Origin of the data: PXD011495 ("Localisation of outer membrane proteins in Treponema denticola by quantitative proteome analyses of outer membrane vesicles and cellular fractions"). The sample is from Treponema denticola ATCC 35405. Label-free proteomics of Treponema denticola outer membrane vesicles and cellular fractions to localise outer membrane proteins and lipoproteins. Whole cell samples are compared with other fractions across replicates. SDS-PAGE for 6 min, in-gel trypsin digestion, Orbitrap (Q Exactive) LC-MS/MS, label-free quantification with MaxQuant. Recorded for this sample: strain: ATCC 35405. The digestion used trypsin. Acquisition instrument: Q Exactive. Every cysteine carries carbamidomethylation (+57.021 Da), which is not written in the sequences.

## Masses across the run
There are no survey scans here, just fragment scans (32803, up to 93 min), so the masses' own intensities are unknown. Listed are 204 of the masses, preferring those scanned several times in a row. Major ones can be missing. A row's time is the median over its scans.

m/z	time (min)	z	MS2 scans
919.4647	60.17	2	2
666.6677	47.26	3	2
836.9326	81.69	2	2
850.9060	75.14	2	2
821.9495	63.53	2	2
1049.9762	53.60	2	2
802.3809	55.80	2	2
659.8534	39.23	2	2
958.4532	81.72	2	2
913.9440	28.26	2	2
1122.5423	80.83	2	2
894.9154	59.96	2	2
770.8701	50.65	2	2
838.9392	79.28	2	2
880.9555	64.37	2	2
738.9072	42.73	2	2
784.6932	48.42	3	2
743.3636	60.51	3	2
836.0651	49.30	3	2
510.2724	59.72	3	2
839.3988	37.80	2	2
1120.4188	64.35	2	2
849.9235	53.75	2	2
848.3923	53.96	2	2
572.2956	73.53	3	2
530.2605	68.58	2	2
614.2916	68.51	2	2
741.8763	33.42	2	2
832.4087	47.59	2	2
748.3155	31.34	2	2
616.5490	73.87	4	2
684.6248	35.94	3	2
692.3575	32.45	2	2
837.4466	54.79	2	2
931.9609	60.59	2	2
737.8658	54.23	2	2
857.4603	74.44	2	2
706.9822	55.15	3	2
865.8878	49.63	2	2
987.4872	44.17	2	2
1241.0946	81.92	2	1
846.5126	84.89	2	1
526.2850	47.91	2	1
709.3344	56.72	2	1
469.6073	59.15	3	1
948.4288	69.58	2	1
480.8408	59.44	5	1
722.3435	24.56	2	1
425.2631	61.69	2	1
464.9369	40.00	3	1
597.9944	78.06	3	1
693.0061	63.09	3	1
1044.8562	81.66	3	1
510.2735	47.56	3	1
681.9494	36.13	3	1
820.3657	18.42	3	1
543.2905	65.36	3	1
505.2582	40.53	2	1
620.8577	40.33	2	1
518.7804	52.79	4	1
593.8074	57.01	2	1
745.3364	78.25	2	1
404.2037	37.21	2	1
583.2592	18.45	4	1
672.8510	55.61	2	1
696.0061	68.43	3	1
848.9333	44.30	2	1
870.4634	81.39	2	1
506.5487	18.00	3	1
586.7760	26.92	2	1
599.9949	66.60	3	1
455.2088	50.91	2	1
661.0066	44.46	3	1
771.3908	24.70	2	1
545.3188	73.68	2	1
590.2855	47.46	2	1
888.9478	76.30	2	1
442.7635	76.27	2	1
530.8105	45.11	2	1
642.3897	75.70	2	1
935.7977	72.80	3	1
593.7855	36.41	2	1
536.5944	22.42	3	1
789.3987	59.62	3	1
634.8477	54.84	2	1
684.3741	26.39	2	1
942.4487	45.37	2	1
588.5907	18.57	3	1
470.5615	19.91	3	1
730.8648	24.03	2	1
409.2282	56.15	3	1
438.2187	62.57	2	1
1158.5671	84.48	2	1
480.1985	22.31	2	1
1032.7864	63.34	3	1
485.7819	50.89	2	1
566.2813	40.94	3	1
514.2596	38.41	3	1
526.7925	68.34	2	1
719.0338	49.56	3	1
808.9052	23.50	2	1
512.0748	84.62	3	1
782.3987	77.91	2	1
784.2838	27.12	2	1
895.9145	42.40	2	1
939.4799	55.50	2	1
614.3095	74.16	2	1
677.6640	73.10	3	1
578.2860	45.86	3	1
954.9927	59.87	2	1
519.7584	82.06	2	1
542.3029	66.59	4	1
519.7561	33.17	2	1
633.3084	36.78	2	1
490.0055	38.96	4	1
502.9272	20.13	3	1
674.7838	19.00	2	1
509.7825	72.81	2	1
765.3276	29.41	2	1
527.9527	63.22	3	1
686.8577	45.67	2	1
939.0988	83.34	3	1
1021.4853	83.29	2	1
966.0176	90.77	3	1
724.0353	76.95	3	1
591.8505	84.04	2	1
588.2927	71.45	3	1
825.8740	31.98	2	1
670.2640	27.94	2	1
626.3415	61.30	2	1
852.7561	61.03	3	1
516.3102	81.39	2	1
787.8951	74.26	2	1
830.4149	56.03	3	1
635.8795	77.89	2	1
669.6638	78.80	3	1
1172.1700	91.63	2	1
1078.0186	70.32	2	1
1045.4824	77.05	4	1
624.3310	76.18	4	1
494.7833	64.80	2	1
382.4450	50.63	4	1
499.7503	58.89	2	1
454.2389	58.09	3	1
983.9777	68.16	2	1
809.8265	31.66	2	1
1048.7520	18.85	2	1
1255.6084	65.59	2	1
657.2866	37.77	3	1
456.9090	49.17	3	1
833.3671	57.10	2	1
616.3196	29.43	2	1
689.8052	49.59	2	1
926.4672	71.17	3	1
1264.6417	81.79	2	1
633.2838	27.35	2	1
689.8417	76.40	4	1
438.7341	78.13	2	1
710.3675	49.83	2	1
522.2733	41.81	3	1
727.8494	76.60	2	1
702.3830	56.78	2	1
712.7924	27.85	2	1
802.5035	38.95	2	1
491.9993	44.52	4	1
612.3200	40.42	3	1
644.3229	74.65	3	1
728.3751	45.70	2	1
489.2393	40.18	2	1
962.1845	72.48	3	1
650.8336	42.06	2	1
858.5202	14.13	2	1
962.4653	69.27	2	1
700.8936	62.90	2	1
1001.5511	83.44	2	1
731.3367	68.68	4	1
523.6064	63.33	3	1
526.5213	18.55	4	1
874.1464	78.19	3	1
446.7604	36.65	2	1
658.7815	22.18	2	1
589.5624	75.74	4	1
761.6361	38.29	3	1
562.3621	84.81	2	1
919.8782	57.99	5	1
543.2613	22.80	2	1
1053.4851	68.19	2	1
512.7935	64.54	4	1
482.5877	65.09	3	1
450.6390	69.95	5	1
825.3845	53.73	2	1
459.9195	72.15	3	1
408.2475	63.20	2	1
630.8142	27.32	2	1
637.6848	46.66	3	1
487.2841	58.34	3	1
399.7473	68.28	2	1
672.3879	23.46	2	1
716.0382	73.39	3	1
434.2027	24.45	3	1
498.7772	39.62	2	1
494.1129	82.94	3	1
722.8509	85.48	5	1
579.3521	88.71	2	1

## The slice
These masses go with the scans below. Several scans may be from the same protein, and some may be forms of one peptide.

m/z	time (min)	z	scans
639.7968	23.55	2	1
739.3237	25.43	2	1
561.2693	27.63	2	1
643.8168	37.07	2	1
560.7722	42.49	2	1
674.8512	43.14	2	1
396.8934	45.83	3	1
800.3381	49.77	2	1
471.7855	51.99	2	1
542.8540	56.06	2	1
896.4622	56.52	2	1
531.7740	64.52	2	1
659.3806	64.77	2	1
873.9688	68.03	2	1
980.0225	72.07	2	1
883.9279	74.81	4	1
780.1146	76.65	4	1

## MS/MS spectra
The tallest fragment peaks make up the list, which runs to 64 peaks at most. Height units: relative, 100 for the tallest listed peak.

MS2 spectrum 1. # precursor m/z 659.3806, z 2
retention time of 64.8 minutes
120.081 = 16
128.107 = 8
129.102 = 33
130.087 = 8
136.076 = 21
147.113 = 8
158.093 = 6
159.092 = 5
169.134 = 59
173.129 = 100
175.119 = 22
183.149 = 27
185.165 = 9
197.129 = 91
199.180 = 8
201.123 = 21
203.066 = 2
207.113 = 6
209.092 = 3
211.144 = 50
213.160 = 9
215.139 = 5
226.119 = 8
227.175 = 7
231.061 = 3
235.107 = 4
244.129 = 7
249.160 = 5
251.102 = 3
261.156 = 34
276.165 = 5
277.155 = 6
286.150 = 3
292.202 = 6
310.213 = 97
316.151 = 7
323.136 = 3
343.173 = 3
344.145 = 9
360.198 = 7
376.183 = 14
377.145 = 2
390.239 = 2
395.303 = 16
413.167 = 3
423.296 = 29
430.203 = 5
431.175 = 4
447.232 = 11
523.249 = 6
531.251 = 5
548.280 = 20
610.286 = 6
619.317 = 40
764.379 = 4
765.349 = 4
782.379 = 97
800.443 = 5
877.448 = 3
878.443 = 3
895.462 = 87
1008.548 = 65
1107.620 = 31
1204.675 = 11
Possible peptides:
  IPVIIYATSGGAR, very high, 99%
Protein: Acetyl-coenzyme A carboxylase carboxyl transferase subunit beta (accD, Q73Q54)
Assignments: 136.076: Imm-Y, 158.093: y1-NH3, 169.134: PV-CO internal, 175.119: y1, 183.149: a2, 185.165: VI-CO internal, 197.129: PV internal, 199.180: II-CO internal, 207.113: YA-CO internal, 211.144: b2, 213.160: VI internal, 227.175: II internal, 235.107: YA internal, 249.160: IY-CO internal, 277.155: IY internal, 286.150: y3-NH3, 292.202: b3-H2O, 310.213: b3, 343.173: y4-NH3, 360.198: y4, 390.239: IIY internal, 395.303: a4, 423.296: b4, 430.203: y5-NH3, 447.232: y5, 531.251: y6-NH3, 548.280: y6, 619.317: y7, 765.349: y8-NH3, 782.379: y8, 877.448: y9-H2O, 878.443: y9-NH3, 895.462: y9, 1008.548: y10, 1107.620: y11, 1204.675: y12

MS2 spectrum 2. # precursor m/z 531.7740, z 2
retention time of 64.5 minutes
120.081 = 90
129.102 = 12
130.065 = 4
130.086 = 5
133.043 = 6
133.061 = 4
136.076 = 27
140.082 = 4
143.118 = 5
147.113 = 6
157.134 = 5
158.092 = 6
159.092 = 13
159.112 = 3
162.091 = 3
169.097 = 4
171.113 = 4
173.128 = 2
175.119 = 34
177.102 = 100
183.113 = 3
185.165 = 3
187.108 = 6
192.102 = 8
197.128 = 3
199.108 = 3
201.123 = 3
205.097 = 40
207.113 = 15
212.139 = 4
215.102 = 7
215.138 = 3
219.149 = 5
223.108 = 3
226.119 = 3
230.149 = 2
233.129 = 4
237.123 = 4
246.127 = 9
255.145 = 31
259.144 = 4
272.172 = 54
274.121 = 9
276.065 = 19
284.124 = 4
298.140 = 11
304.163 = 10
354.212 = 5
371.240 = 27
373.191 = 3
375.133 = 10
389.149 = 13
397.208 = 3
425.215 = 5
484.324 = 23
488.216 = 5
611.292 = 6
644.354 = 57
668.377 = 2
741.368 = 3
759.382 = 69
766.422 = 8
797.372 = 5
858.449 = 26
Possible peptides:
  GFVDCIVPR, very high, 99%
Protein: Acetyl-coenzyme A carboxylase carboxyl transferase subunit beta (accD, Q73Q54)
Assignments: 120.081: Imm-F, 133.043: Imm-C(cam), 158.092: y1-NH3, 175.119: y1, 177.102: a2, 187.108: VD-CO internal, 197.128: VP internal, 205.097: b2, 215.102: VD internal, 246.127: CI-CO internal, 255.145: y2-NH3, 272.172: y2, 274.121: CI internal, 276.065: DC internal, 304.163: b3, 354.212: y3-NH3, 371.240: y3, 373.191: CIV internal, 375.133: VDC internal, 389.149: DCI internal, 484.324: y4, 488.216: VDCI internal, 644.354: y5, 741.368: y6-H2O, 759.382: y6, 858.449: y7

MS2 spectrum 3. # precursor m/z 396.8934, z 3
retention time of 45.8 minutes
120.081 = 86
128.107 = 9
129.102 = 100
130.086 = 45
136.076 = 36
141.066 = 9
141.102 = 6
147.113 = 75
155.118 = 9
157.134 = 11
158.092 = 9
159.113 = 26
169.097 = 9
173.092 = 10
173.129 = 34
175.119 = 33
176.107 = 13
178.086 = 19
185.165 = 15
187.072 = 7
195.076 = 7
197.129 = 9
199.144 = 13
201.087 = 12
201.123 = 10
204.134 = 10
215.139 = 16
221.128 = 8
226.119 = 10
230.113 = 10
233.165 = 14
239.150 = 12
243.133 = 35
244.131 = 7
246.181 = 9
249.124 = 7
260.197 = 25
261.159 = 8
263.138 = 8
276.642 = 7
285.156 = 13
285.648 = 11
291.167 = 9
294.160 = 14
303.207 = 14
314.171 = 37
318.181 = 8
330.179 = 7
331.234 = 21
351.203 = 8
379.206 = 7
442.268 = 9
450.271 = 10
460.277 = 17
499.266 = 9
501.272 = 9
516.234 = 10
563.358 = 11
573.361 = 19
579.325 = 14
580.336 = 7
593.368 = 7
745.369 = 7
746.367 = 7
Possible peptides:
  ADKNSVLEALK picked at isotope +1, very high, 99%
Protein: PIN domain protein (TDE_0236, Q73R55)
Assignments: 129.102: y1-H2O, 130.086: y1-NH3, 147.113: y1, 187.072: b2, 260.197: y2, 314.171: LEA internal, 330.179: KNS internal, 331.234: y3, 442.268: y4-H2O, 460.277: y4, 573.361: y5

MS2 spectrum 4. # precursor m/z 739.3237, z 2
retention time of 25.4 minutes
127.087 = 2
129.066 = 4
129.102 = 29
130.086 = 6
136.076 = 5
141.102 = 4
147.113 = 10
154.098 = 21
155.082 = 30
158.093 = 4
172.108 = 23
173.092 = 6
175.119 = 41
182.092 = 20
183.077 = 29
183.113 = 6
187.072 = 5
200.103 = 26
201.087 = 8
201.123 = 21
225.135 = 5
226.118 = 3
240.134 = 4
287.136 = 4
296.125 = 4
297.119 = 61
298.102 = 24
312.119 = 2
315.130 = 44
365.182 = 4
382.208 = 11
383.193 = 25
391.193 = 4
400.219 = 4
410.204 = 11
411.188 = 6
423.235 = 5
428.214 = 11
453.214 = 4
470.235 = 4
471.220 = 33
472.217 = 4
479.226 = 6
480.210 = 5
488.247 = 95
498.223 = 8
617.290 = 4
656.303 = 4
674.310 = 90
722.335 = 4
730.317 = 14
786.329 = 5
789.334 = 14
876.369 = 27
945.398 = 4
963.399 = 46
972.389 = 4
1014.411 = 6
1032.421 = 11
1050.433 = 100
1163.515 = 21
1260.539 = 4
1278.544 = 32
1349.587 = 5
Possible peptides:
  QADISSSDGEPSER, very high, 99%
Protein: DUF4198 domain-containing protein (TDE_2061, Q73L05)
Assignments: 158.093: y1-NH3, 172.108: a2, 175.119: y1, 182.092: b2-H2O, 183.077: b2-NH3, 183.113: IS-H2O internal, 187.072: AD internal, 200.103: b2, 201.123: IS internal, 287.136: a3, 297.119: b3-H2O, 298.102: b3-NH3, 315.130: b3, 391.193: y3, 400.219: a4, 410.204: b4-H2O, 411.188: b4-NH3, 428.214: b4, 470.235: y4-H2O, 471.220: y4-NH3, 488.247: y4, 498.223: b5-NH3, 617.290: y5, 656.303: y6-H2O, 674.310: y6, 730.317: precursor-H2O++, 786.329: b8-H2O, 789.334: y7, 876.369: y8, 945.398: y9-H2O, 963.399: y9, 972.389: b10-H2O, 1032.421: y10-H2O, 1050.433: y10, 1163.515: y11, 1260.539: y12-H2O, 1278.544: y12, 1349.587: y13

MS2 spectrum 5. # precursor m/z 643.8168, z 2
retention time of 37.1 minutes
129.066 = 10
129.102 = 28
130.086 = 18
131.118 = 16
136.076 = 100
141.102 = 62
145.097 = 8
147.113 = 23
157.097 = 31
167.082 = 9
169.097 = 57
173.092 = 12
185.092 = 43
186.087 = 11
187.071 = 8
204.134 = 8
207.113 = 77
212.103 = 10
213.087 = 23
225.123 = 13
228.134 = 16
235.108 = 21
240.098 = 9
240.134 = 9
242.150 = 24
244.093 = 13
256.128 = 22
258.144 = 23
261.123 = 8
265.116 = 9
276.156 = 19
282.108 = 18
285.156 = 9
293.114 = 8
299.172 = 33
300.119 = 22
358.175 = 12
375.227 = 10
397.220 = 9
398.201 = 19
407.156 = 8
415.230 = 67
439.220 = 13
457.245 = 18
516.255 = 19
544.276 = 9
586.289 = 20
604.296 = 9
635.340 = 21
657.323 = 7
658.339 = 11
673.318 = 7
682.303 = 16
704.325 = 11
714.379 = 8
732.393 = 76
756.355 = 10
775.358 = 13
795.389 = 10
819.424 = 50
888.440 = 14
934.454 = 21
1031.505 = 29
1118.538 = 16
Possible peptides:
  APSPDSPPYVEK, very high, 99%
Protein: Biotin carboxyl carrier protein of acetyl-CoA carboxylase (accB, Q73Q52)
Assignments: 129.102: y1-H2O, 130.086: y1-NH3, 136.076: Imm-Y, 141.102: a2, 147.113: y1, 157.097: PS-CO internal, 167.082: PS-H2O internal, 169.097: b2, 185.092: PS internal, 213.087: PD internal, 228.134: a3, 256.128: b3, 258.144: y2-H2O, 261.123: PY internal, 276.156: y2, 282.108: SPD-H2O internal, 300.119: SPD internal, 358.175: PPY internal, 375.227: y3, 457.245: PPYV internal, 516.255: y9++, 586.289: PPYVE internal, 635.340: y5, 714.379: y6-H2O, 732.393: y6, 819.424: y7, 934.454: y8, 1031.505: y9, 1118.538: y10
Likely interfering peptide: IQGVLASSDPNGK, charge 2, m/z 643.34; its peaks: 204.134: y2, 242.150: b2, 299.172: b3, 415.230: y4, 704.325: y7, 775.358: y8, 888.440: y9

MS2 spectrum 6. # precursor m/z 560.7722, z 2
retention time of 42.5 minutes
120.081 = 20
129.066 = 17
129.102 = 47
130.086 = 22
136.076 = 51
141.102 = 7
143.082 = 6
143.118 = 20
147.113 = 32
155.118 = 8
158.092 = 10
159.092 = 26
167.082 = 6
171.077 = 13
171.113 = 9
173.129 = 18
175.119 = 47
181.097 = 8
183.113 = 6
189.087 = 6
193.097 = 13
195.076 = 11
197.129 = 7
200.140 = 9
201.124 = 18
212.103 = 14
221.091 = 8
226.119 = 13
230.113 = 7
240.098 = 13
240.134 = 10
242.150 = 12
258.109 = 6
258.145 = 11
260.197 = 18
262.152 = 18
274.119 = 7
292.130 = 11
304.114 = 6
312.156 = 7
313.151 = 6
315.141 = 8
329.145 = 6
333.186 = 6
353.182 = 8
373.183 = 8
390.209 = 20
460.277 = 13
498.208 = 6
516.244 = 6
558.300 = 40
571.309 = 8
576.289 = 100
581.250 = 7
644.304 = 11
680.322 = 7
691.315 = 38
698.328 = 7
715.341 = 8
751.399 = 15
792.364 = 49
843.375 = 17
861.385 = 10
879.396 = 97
Possible peptides:
  AGLSTDWQSR, very high, 99%
Protein: DUF4198 domain-containing protein (TDE_2061, Q73L05)
Assignments: 129.066: b2, 143.118: GL-CO internal, 158.092: y1-NH3, 159.092: Imm-W, 171.077: ST-H2O internal, 171.113: GL internal, 173.129: LS-CO internal, 175.119: y1, 183.113: LS-H2O internal, 189.087: ST internal, 201.124: LS internal, 240.134: GLS-H2O internal, 242.150: b3, 258.145: GLS internal, 262.152: y2, 304.114: STD internal, 373.183: y3-NH3, 390.209: y3, 516.244: y9-H2O++, 576.289: y4, 691.315: y5, 792.364: y6, 861.385: y7-H2O, 879.396: y7

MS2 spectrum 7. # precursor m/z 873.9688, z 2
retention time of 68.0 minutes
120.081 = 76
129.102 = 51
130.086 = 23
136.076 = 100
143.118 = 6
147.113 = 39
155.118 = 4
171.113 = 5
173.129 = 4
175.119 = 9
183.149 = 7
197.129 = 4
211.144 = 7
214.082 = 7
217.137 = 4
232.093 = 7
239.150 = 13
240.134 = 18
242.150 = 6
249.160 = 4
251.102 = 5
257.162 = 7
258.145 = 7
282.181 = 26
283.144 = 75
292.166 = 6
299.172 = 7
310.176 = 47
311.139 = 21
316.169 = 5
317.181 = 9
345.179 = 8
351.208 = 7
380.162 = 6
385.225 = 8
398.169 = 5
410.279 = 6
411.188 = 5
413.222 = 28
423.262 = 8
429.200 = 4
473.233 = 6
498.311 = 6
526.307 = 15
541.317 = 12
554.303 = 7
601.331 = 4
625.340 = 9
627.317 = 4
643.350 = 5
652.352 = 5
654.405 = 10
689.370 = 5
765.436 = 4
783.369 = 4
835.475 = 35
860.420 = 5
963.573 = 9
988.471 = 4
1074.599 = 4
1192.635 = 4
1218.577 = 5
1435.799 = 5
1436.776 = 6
Possible peptides: no peptide assigned

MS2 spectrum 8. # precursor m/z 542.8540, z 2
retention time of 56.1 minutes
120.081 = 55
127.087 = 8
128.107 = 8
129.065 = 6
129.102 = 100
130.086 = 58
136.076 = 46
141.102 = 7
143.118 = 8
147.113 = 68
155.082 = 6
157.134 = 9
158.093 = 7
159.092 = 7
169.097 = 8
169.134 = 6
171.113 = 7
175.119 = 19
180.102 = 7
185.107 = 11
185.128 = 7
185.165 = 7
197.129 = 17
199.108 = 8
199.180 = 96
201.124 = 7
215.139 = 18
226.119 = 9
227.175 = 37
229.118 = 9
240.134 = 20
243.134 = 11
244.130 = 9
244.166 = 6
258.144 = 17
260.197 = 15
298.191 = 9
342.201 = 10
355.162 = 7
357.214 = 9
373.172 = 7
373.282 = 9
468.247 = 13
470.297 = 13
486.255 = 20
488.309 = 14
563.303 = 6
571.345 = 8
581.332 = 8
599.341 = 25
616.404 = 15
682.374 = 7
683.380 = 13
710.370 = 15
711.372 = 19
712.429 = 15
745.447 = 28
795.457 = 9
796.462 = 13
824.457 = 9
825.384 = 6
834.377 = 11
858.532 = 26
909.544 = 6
Possible peptides:
  LLIEKDLIK, very high, 99%
Protein: Transcriptional regulator, putative (TDE_0874, Q73PC5)
Assignments: 129.102: y1-H2O, 130.086: y1-NH3, 147.113: y1, 199.180: a2, 227.175: b2, 260.197: y2, 342.201: DLI internal, 355.162: EKD-H2O internal, 357.214: KDL internal, 373.172: EKD internal, 373.282: y3, 470.297: y4-H2O, 486.255: IEKD internal, 488.309: y4, 616.404: y5, 712.429: b6, 745.447: y6, 858.532: y7

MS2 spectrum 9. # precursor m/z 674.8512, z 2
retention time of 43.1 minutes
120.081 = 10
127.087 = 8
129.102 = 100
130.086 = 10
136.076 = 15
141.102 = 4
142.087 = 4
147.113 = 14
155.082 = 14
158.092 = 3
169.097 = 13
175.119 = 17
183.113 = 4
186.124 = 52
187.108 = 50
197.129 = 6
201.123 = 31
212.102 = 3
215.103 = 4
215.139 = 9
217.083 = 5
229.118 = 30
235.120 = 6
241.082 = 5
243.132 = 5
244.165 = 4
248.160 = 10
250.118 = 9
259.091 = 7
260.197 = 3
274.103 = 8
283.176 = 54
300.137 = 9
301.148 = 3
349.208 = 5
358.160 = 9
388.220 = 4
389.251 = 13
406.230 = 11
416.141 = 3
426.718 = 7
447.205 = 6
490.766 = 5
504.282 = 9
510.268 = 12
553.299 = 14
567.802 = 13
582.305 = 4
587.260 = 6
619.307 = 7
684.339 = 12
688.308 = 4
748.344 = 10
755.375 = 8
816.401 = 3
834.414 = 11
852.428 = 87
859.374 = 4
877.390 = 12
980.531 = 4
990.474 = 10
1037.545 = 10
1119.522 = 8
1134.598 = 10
Possible peptides:
  DVPGKPAMFGTTK, very high, 99%
Protein: Transcriptional regulator, putative (TDE_0874, Q73PC5)
Assignments: 120.081: Imm-F, 129.102: y1-H2O, 130.086: y1-NH3, 147.113: y1, 187.108: a2, 215.103: b2, 248.160: y2, 283.176: PGK internal, 300.137: PAM internal, 349.208: y3, 388.220: y4-H2O, 406.230: y4, 426.718: y8++, 447.205: PAMF internal, 490.766: y9++, 510.268: y10-H2O++, 553.299: y5, 567.802: y11++, 582.305: PGKPAM internal, 684.339: y6, 755.375: y7, 834.414: y8-H2O, 852.428: y8, 980.531: y9, 1037.545: y10, 1134.598: y11

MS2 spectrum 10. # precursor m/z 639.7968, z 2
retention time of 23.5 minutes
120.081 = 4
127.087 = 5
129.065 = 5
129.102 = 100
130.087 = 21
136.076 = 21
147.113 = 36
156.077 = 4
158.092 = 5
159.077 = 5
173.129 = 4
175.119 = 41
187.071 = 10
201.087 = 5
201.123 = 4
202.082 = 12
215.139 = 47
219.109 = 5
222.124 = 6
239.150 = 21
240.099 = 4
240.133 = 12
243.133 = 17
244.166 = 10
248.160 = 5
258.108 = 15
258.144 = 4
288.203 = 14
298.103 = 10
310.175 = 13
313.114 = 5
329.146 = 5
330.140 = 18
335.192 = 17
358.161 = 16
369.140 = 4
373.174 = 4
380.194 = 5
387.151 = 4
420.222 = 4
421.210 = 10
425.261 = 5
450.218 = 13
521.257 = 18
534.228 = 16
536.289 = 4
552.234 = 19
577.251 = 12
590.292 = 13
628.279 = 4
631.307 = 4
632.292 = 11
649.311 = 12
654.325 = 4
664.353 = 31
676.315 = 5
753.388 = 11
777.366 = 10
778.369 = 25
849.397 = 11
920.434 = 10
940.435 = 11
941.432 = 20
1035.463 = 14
Possible peptides:
  IEDAAEQADSTK picked at isotope +1, very high, 99%
Protein: DUF4198 domain-containing protein (TDE_2061, Q73L05)
Assignments: 129.102: y1-H2O, 130.087: y1-NH3, 147.113: y1, 215.139: a2, 243.133: b2, 248.160: y2, 258.108: DAA internal, 329.146: AEQ internal, 335.192: y3, 358.161: b3, 387.151: EDAA internal, 450.218: y4, 521.257: y5, 631.307: y6-H2O, 632.292: y6-NH3, 649.311: y6, 778.369: y7, 849.397: y8, 920.434: y9, 1035.463: y10

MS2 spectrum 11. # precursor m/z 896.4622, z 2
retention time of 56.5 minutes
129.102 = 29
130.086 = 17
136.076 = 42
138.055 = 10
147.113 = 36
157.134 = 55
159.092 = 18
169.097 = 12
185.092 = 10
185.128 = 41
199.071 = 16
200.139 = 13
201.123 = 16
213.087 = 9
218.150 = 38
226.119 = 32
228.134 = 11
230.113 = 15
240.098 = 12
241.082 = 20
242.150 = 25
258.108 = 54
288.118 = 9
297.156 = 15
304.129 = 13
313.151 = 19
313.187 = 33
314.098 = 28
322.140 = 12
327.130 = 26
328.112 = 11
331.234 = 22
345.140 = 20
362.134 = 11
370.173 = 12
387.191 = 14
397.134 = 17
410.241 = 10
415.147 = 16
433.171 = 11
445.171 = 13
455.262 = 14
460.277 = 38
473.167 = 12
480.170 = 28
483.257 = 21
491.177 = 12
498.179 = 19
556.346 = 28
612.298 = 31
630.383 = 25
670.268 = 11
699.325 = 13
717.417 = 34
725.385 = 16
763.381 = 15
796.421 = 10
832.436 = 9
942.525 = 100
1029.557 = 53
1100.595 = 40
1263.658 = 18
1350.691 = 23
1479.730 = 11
Possible peptides:
  ALQESYASPQSGIELAK, very high, 99%
Protein: Transcriptional regulator, putative (TDE_0874, Q73PC5)
Assignments: 129.102: y1-H2O, 130.086: y1-NH3, 136.076: Imm-Y, 147.113: y1, 157.134: a2, 185.092: SP internal, 185.128: b2, 200.139: y2-H2O, 201.123: y2-NH3, 218.150: y2, 226.119: PQ internal, 230.113: QE-CO internal, 240.098: QE-H2O internal, 242.150: LQ internal, 258.108: QE internal, 304.129: SYA-H2O internal, 313.151: SPQ internal, 313.187: b3, 322.140: SYA internal, 327.130: QES-H2O internal, 331.234: y3, 345.140: QES internal, 370.173: PQSG internal, 460.277: y4, 483.257: PQSGI internal, 612.298: PQSGIE internal, 630.383: y6, 717.417: y7, 942.525: y9, 1029.557: y10, 1100.595: y11, 1263.658: y12, 1350.691: y13, 1479.730: y14

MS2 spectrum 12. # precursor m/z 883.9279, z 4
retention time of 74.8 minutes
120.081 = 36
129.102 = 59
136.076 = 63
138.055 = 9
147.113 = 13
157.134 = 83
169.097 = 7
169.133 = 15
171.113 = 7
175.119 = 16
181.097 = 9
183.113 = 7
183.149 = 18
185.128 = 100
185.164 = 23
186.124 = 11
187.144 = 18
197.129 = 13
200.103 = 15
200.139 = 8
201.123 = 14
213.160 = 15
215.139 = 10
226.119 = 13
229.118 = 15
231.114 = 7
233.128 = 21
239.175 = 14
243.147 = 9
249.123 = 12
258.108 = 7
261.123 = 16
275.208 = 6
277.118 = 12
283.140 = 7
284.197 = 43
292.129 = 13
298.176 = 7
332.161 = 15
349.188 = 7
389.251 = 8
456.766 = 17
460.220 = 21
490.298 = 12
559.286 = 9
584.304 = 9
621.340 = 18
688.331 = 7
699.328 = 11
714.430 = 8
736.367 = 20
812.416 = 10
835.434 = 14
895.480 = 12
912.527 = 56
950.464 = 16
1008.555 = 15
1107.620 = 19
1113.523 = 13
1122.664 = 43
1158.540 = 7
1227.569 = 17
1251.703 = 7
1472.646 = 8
Possible peptides:
  ALVLDSDGKPVPYAQVEFENMNYDVDMTNKK picked at isotope +2, high, 90%
Protein: DUF4198 domain-containing protein (TDE_2061, Q73L05)
Assignments: 120.081: Imm-F, 129.102: y1-H2O, 136.076: Imm-Y, 147.113: y1, 157.134: a2, 169.133: PV-CO internal, 185.128: b2, 185.164: LV-CO internal, 186.124: GK internal, 197.129: PV internal, 200.103: AQ internal, 201.123: LD-CO internal, 213.160: LV internal, 229.118: LD internal, 233.128: PY-CO internal, 243.147: NK internal, 249.123: EF-CO internal, 261.123: PY internal, 275.208: y2, 277.118: EF internal, 284.197: b3, 332.161: PYA internal, 389.251: y3, 460.220: PYAQ internal, 490.298: y4, 559.286: PYAQV internal, 621.340: y5, 688.331: PYAQVE internal, 736.367: y6, 835.434: y7, 950.464: y8, 1113.523: y9, 1227.569: y10, 1472.646: y12

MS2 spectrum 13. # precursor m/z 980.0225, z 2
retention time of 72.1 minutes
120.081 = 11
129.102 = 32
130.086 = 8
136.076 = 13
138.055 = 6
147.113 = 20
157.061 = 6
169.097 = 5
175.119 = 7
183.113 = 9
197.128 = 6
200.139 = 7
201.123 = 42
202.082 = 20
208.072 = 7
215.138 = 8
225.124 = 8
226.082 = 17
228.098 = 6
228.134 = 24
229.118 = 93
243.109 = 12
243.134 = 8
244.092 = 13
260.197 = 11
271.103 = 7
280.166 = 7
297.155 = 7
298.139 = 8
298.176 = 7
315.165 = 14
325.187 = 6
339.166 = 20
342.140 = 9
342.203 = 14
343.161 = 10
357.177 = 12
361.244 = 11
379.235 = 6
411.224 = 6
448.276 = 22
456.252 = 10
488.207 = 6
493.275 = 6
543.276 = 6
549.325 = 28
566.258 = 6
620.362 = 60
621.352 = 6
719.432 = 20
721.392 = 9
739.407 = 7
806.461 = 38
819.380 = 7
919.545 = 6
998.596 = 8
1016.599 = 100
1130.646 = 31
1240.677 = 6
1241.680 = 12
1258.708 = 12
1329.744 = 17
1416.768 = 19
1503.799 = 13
Possible peptides: no peptide assigned

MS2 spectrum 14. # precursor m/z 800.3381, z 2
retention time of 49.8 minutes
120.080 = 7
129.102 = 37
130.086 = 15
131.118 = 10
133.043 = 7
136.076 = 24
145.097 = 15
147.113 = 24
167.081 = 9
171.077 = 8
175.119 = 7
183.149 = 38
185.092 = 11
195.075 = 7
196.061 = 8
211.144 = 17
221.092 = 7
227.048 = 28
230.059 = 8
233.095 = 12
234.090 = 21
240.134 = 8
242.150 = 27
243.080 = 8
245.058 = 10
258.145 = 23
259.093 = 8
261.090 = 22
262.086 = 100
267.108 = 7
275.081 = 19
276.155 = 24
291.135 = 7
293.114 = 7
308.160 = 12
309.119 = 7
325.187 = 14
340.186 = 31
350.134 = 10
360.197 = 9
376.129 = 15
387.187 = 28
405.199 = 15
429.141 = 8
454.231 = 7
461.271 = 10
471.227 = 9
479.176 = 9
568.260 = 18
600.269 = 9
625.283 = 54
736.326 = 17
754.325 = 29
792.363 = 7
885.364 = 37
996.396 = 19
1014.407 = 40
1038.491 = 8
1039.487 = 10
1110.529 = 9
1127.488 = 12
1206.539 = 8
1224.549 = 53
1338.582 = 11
Possible peptides:
  TCNPIEMEGYEEK, very high, 99%
Protein: Acetyl-coenzyme A carboxylase carboxyl transferase subunit beta (accD, Q73Q54)
Assignments: 129.102: y1-H2O, 130.086: y1-NH3, 133.043: Imm-C(cam), 136.076: Imm-Y, 147.113: y1, 183.149: PI-CO internal, 211.144: PI internal, 221.092: GY internal, 233.095: EM-CO internal, 234.090: a2, 243.080: EM-H2O internal, 258.145: y2-H2O, 259.093: EE internal, 261.090: EM internal, 262.086: b2, 275.081: CN internal, 276.155: y2, 293.114: YE internal, 325.187: NPI internal, 340.186: PIE internal, 350.134: EGY internal, 376.129: b3, 387.187: y3-H2O, 405.199: y3, 454.231: NPIE internal, 471.227: PIEM internal, 479.176: EGYE internal, 568.260: y4, 600.269: PIEME internal, 625.283: y5, 754.325: y6, 885.364: y7, 996.396: y8-H2O, 1014.407: y8, 1127.488: y9, 1206.539: y10-H2O, 1224.549: y10, 1338.582: y11

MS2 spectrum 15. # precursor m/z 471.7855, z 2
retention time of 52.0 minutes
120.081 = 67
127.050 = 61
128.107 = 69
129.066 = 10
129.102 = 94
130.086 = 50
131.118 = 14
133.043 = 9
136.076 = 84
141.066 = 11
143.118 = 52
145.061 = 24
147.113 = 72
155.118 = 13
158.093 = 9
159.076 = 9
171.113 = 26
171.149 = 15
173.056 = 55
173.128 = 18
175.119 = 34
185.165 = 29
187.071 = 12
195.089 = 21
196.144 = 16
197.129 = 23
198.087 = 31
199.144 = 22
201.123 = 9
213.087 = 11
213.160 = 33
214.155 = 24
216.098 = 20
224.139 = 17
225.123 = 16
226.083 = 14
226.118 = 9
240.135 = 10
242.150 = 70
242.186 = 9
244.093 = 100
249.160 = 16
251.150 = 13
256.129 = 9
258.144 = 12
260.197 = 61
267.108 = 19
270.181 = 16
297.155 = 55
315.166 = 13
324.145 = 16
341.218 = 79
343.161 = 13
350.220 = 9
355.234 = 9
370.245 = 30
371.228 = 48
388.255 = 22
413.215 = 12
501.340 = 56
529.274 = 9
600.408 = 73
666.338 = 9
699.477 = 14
Possible peptides:
  GDAVVLQIK, very high, 99%
Protein: Biotin carboxyl carrier protein of acetyl-CoA carboxylase (accB, Q73Q52)
Assignments: 129.102: y1-H2O, 130.086: y1-NH3, 145.061: a2, 147.113: y1, 173.056: b2, 216.098: a3, 226.083: b3-H2O, 242.186: y2-H2O, 244.093: b3, 260.197: y2, 270.181: AVV internal, 315.166: a4, 341.218: VLQ internal, 343.161: b4, 355.234: LQI internal, 370.245: y3-H2O, 371.228: y3-NH3, 388.255: y3, 501.340: y4, 600.408: y5, 699.477: y6

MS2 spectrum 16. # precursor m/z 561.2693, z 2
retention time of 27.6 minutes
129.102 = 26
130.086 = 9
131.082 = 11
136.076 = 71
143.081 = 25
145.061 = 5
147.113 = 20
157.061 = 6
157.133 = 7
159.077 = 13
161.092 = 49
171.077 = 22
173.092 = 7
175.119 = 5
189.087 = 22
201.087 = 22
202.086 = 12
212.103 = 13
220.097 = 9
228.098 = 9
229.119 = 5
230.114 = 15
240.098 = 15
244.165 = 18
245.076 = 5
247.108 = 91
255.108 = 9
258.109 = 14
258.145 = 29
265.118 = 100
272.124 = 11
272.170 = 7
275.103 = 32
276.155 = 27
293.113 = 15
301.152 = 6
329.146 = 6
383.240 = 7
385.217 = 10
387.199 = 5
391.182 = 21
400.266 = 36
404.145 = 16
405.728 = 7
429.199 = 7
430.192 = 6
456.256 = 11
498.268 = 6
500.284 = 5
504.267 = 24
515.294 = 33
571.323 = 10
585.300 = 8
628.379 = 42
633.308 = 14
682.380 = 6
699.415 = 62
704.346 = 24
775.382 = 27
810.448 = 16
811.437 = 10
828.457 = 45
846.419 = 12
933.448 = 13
Possible peptides:
  TSSAAAELDEK, very high, 99%
Protein: Acetyl-coenzyme A carboxylase carboxyl transferase subunit beta (accD, Q73Q54)
Assignments: 129.102: y1-H2O, 130.086: y1-NH3, 147.113: y1, 161.092: a2, 171.077: b2-H2O, 189.087: b2, 212.103: SAA-H2O internal, 230.114: SAA internal, 258.109: b3-H2O, 258.145: y2-H2O, 272.124: AAE internal, 276.155: y2, 301.152: SAAA internal, 329.146: b4-H2O, 391.182: y3, 429.199: AELD internal, 504.267: y4, 633.308: y5, 704.346: y6, 775.382: y7, 846.419: y8, 933.448: y9
Likely interfering peptide: EYEALDRPK, charge 2, m/z 560.79; its peaks: 244.165: y2, 293.113: b2, 400.266: y3, 515.294: y4, 628.379: y5, 699.415: y6, 828.457: y7

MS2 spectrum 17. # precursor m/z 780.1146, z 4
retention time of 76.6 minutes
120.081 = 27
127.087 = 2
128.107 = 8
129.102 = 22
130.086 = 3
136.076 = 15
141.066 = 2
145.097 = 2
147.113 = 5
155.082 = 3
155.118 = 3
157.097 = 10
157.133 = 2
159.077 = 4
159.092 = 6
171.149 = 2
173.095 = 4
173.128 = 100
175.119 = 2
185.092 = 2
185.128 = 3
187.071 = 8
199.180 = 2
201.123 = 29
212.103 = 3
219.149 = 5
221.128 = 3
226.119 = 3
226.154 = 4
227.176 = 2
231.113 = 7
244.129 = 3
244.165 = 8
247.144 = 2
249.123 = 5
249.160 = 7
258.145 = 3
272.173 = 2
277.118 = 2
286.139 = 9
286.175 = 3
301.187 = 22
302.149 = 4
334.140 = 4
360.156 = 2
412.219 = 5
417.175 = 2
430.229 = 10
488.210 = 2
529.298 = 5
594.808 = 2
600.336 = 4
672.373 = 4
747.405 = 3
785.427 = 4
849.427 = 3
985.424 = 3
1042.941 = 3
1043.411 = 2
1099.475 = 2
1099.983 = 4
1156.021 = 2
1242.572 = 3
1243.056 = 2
Possible peptides: not identified

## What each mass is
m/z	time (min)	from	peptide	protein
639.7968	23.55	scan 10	IEDAAEQADSTK picked at isotope +1	DUF4198 domain-containing protein (Q73L05)
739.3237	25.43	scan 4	QADISSSDGEPSER	DUF4198 domain-containing protein (Q73L05)
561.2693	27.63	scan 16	TSSAAAELDEK	accD
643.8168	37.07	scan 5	APSPDSPPYVEK	accB
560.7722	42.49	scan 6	AGLSTDWQSR	DUF4198 domain-containing protein (Q73L05)
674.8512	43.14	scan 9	DVPGKPAMFGTTK	Transcriptional regulator, putative (Q73PC5)
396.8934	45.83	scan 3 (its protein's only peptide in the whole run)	ADKNSVLEALK picked at isotope +1	PIN domain protein (Q73R55) (rests on one peptide)
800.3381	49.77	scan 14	TCNPIEMEGYEEK	accD
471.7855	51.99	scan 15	GDAVVLQIK	accB
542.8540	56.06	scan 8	LLIEKDLIK	Transcriptional regulator, putative (Q73PC5)
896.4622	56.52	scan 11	ALQESYASPQSGIELAK	Transcriptional regulator, putative (Q73PC5)
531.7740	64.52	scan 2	GFVDCIVPR	accD
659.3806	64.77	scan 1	IPVIIYATSGGAR	accD
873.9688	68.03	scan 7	unlabelled	-
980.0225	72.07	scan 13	unlabelled	-
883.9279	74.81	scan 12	ALVLDSDGKPVPYAQVEFENMNYDVDMTNKK picked at isotope +2	DUF4198 domain-containing protein (Q73L05)
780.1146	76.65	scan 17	unlabelled	-

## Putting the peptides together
- Scans 1, 2, 14 and 16: 4 peptides of Acetyl-coenzyme A carboxylase carboxyl transferase subunit beta (accD, Q73Q54). These scans cover residues 55-67, 127-139, 153-163 and 228-236 of its 263 residues.
- Scans 4, 6, 10 and 12: 4 peptides of DUF4198 domain-containing protein (TDE_2061, Q73L05). These scans cover residues 145-154, 179-209 and 273-298 of its 337 residues.
- Scans 5 and 15: 2 peptides of Biotin carboxyl carrier protein of acetyl-CoA carboxylase (accB, Q73Q52). These scans cover residues 16-24 and 127-138 of its 191 residues.
- Scans 8, 9 and 11: 3 peptides of Transcriptional regulator, putative (TDE_0874, Q73PC5). These scans cover residues 35-51, 116-124 and 130-142 of its 171 residues.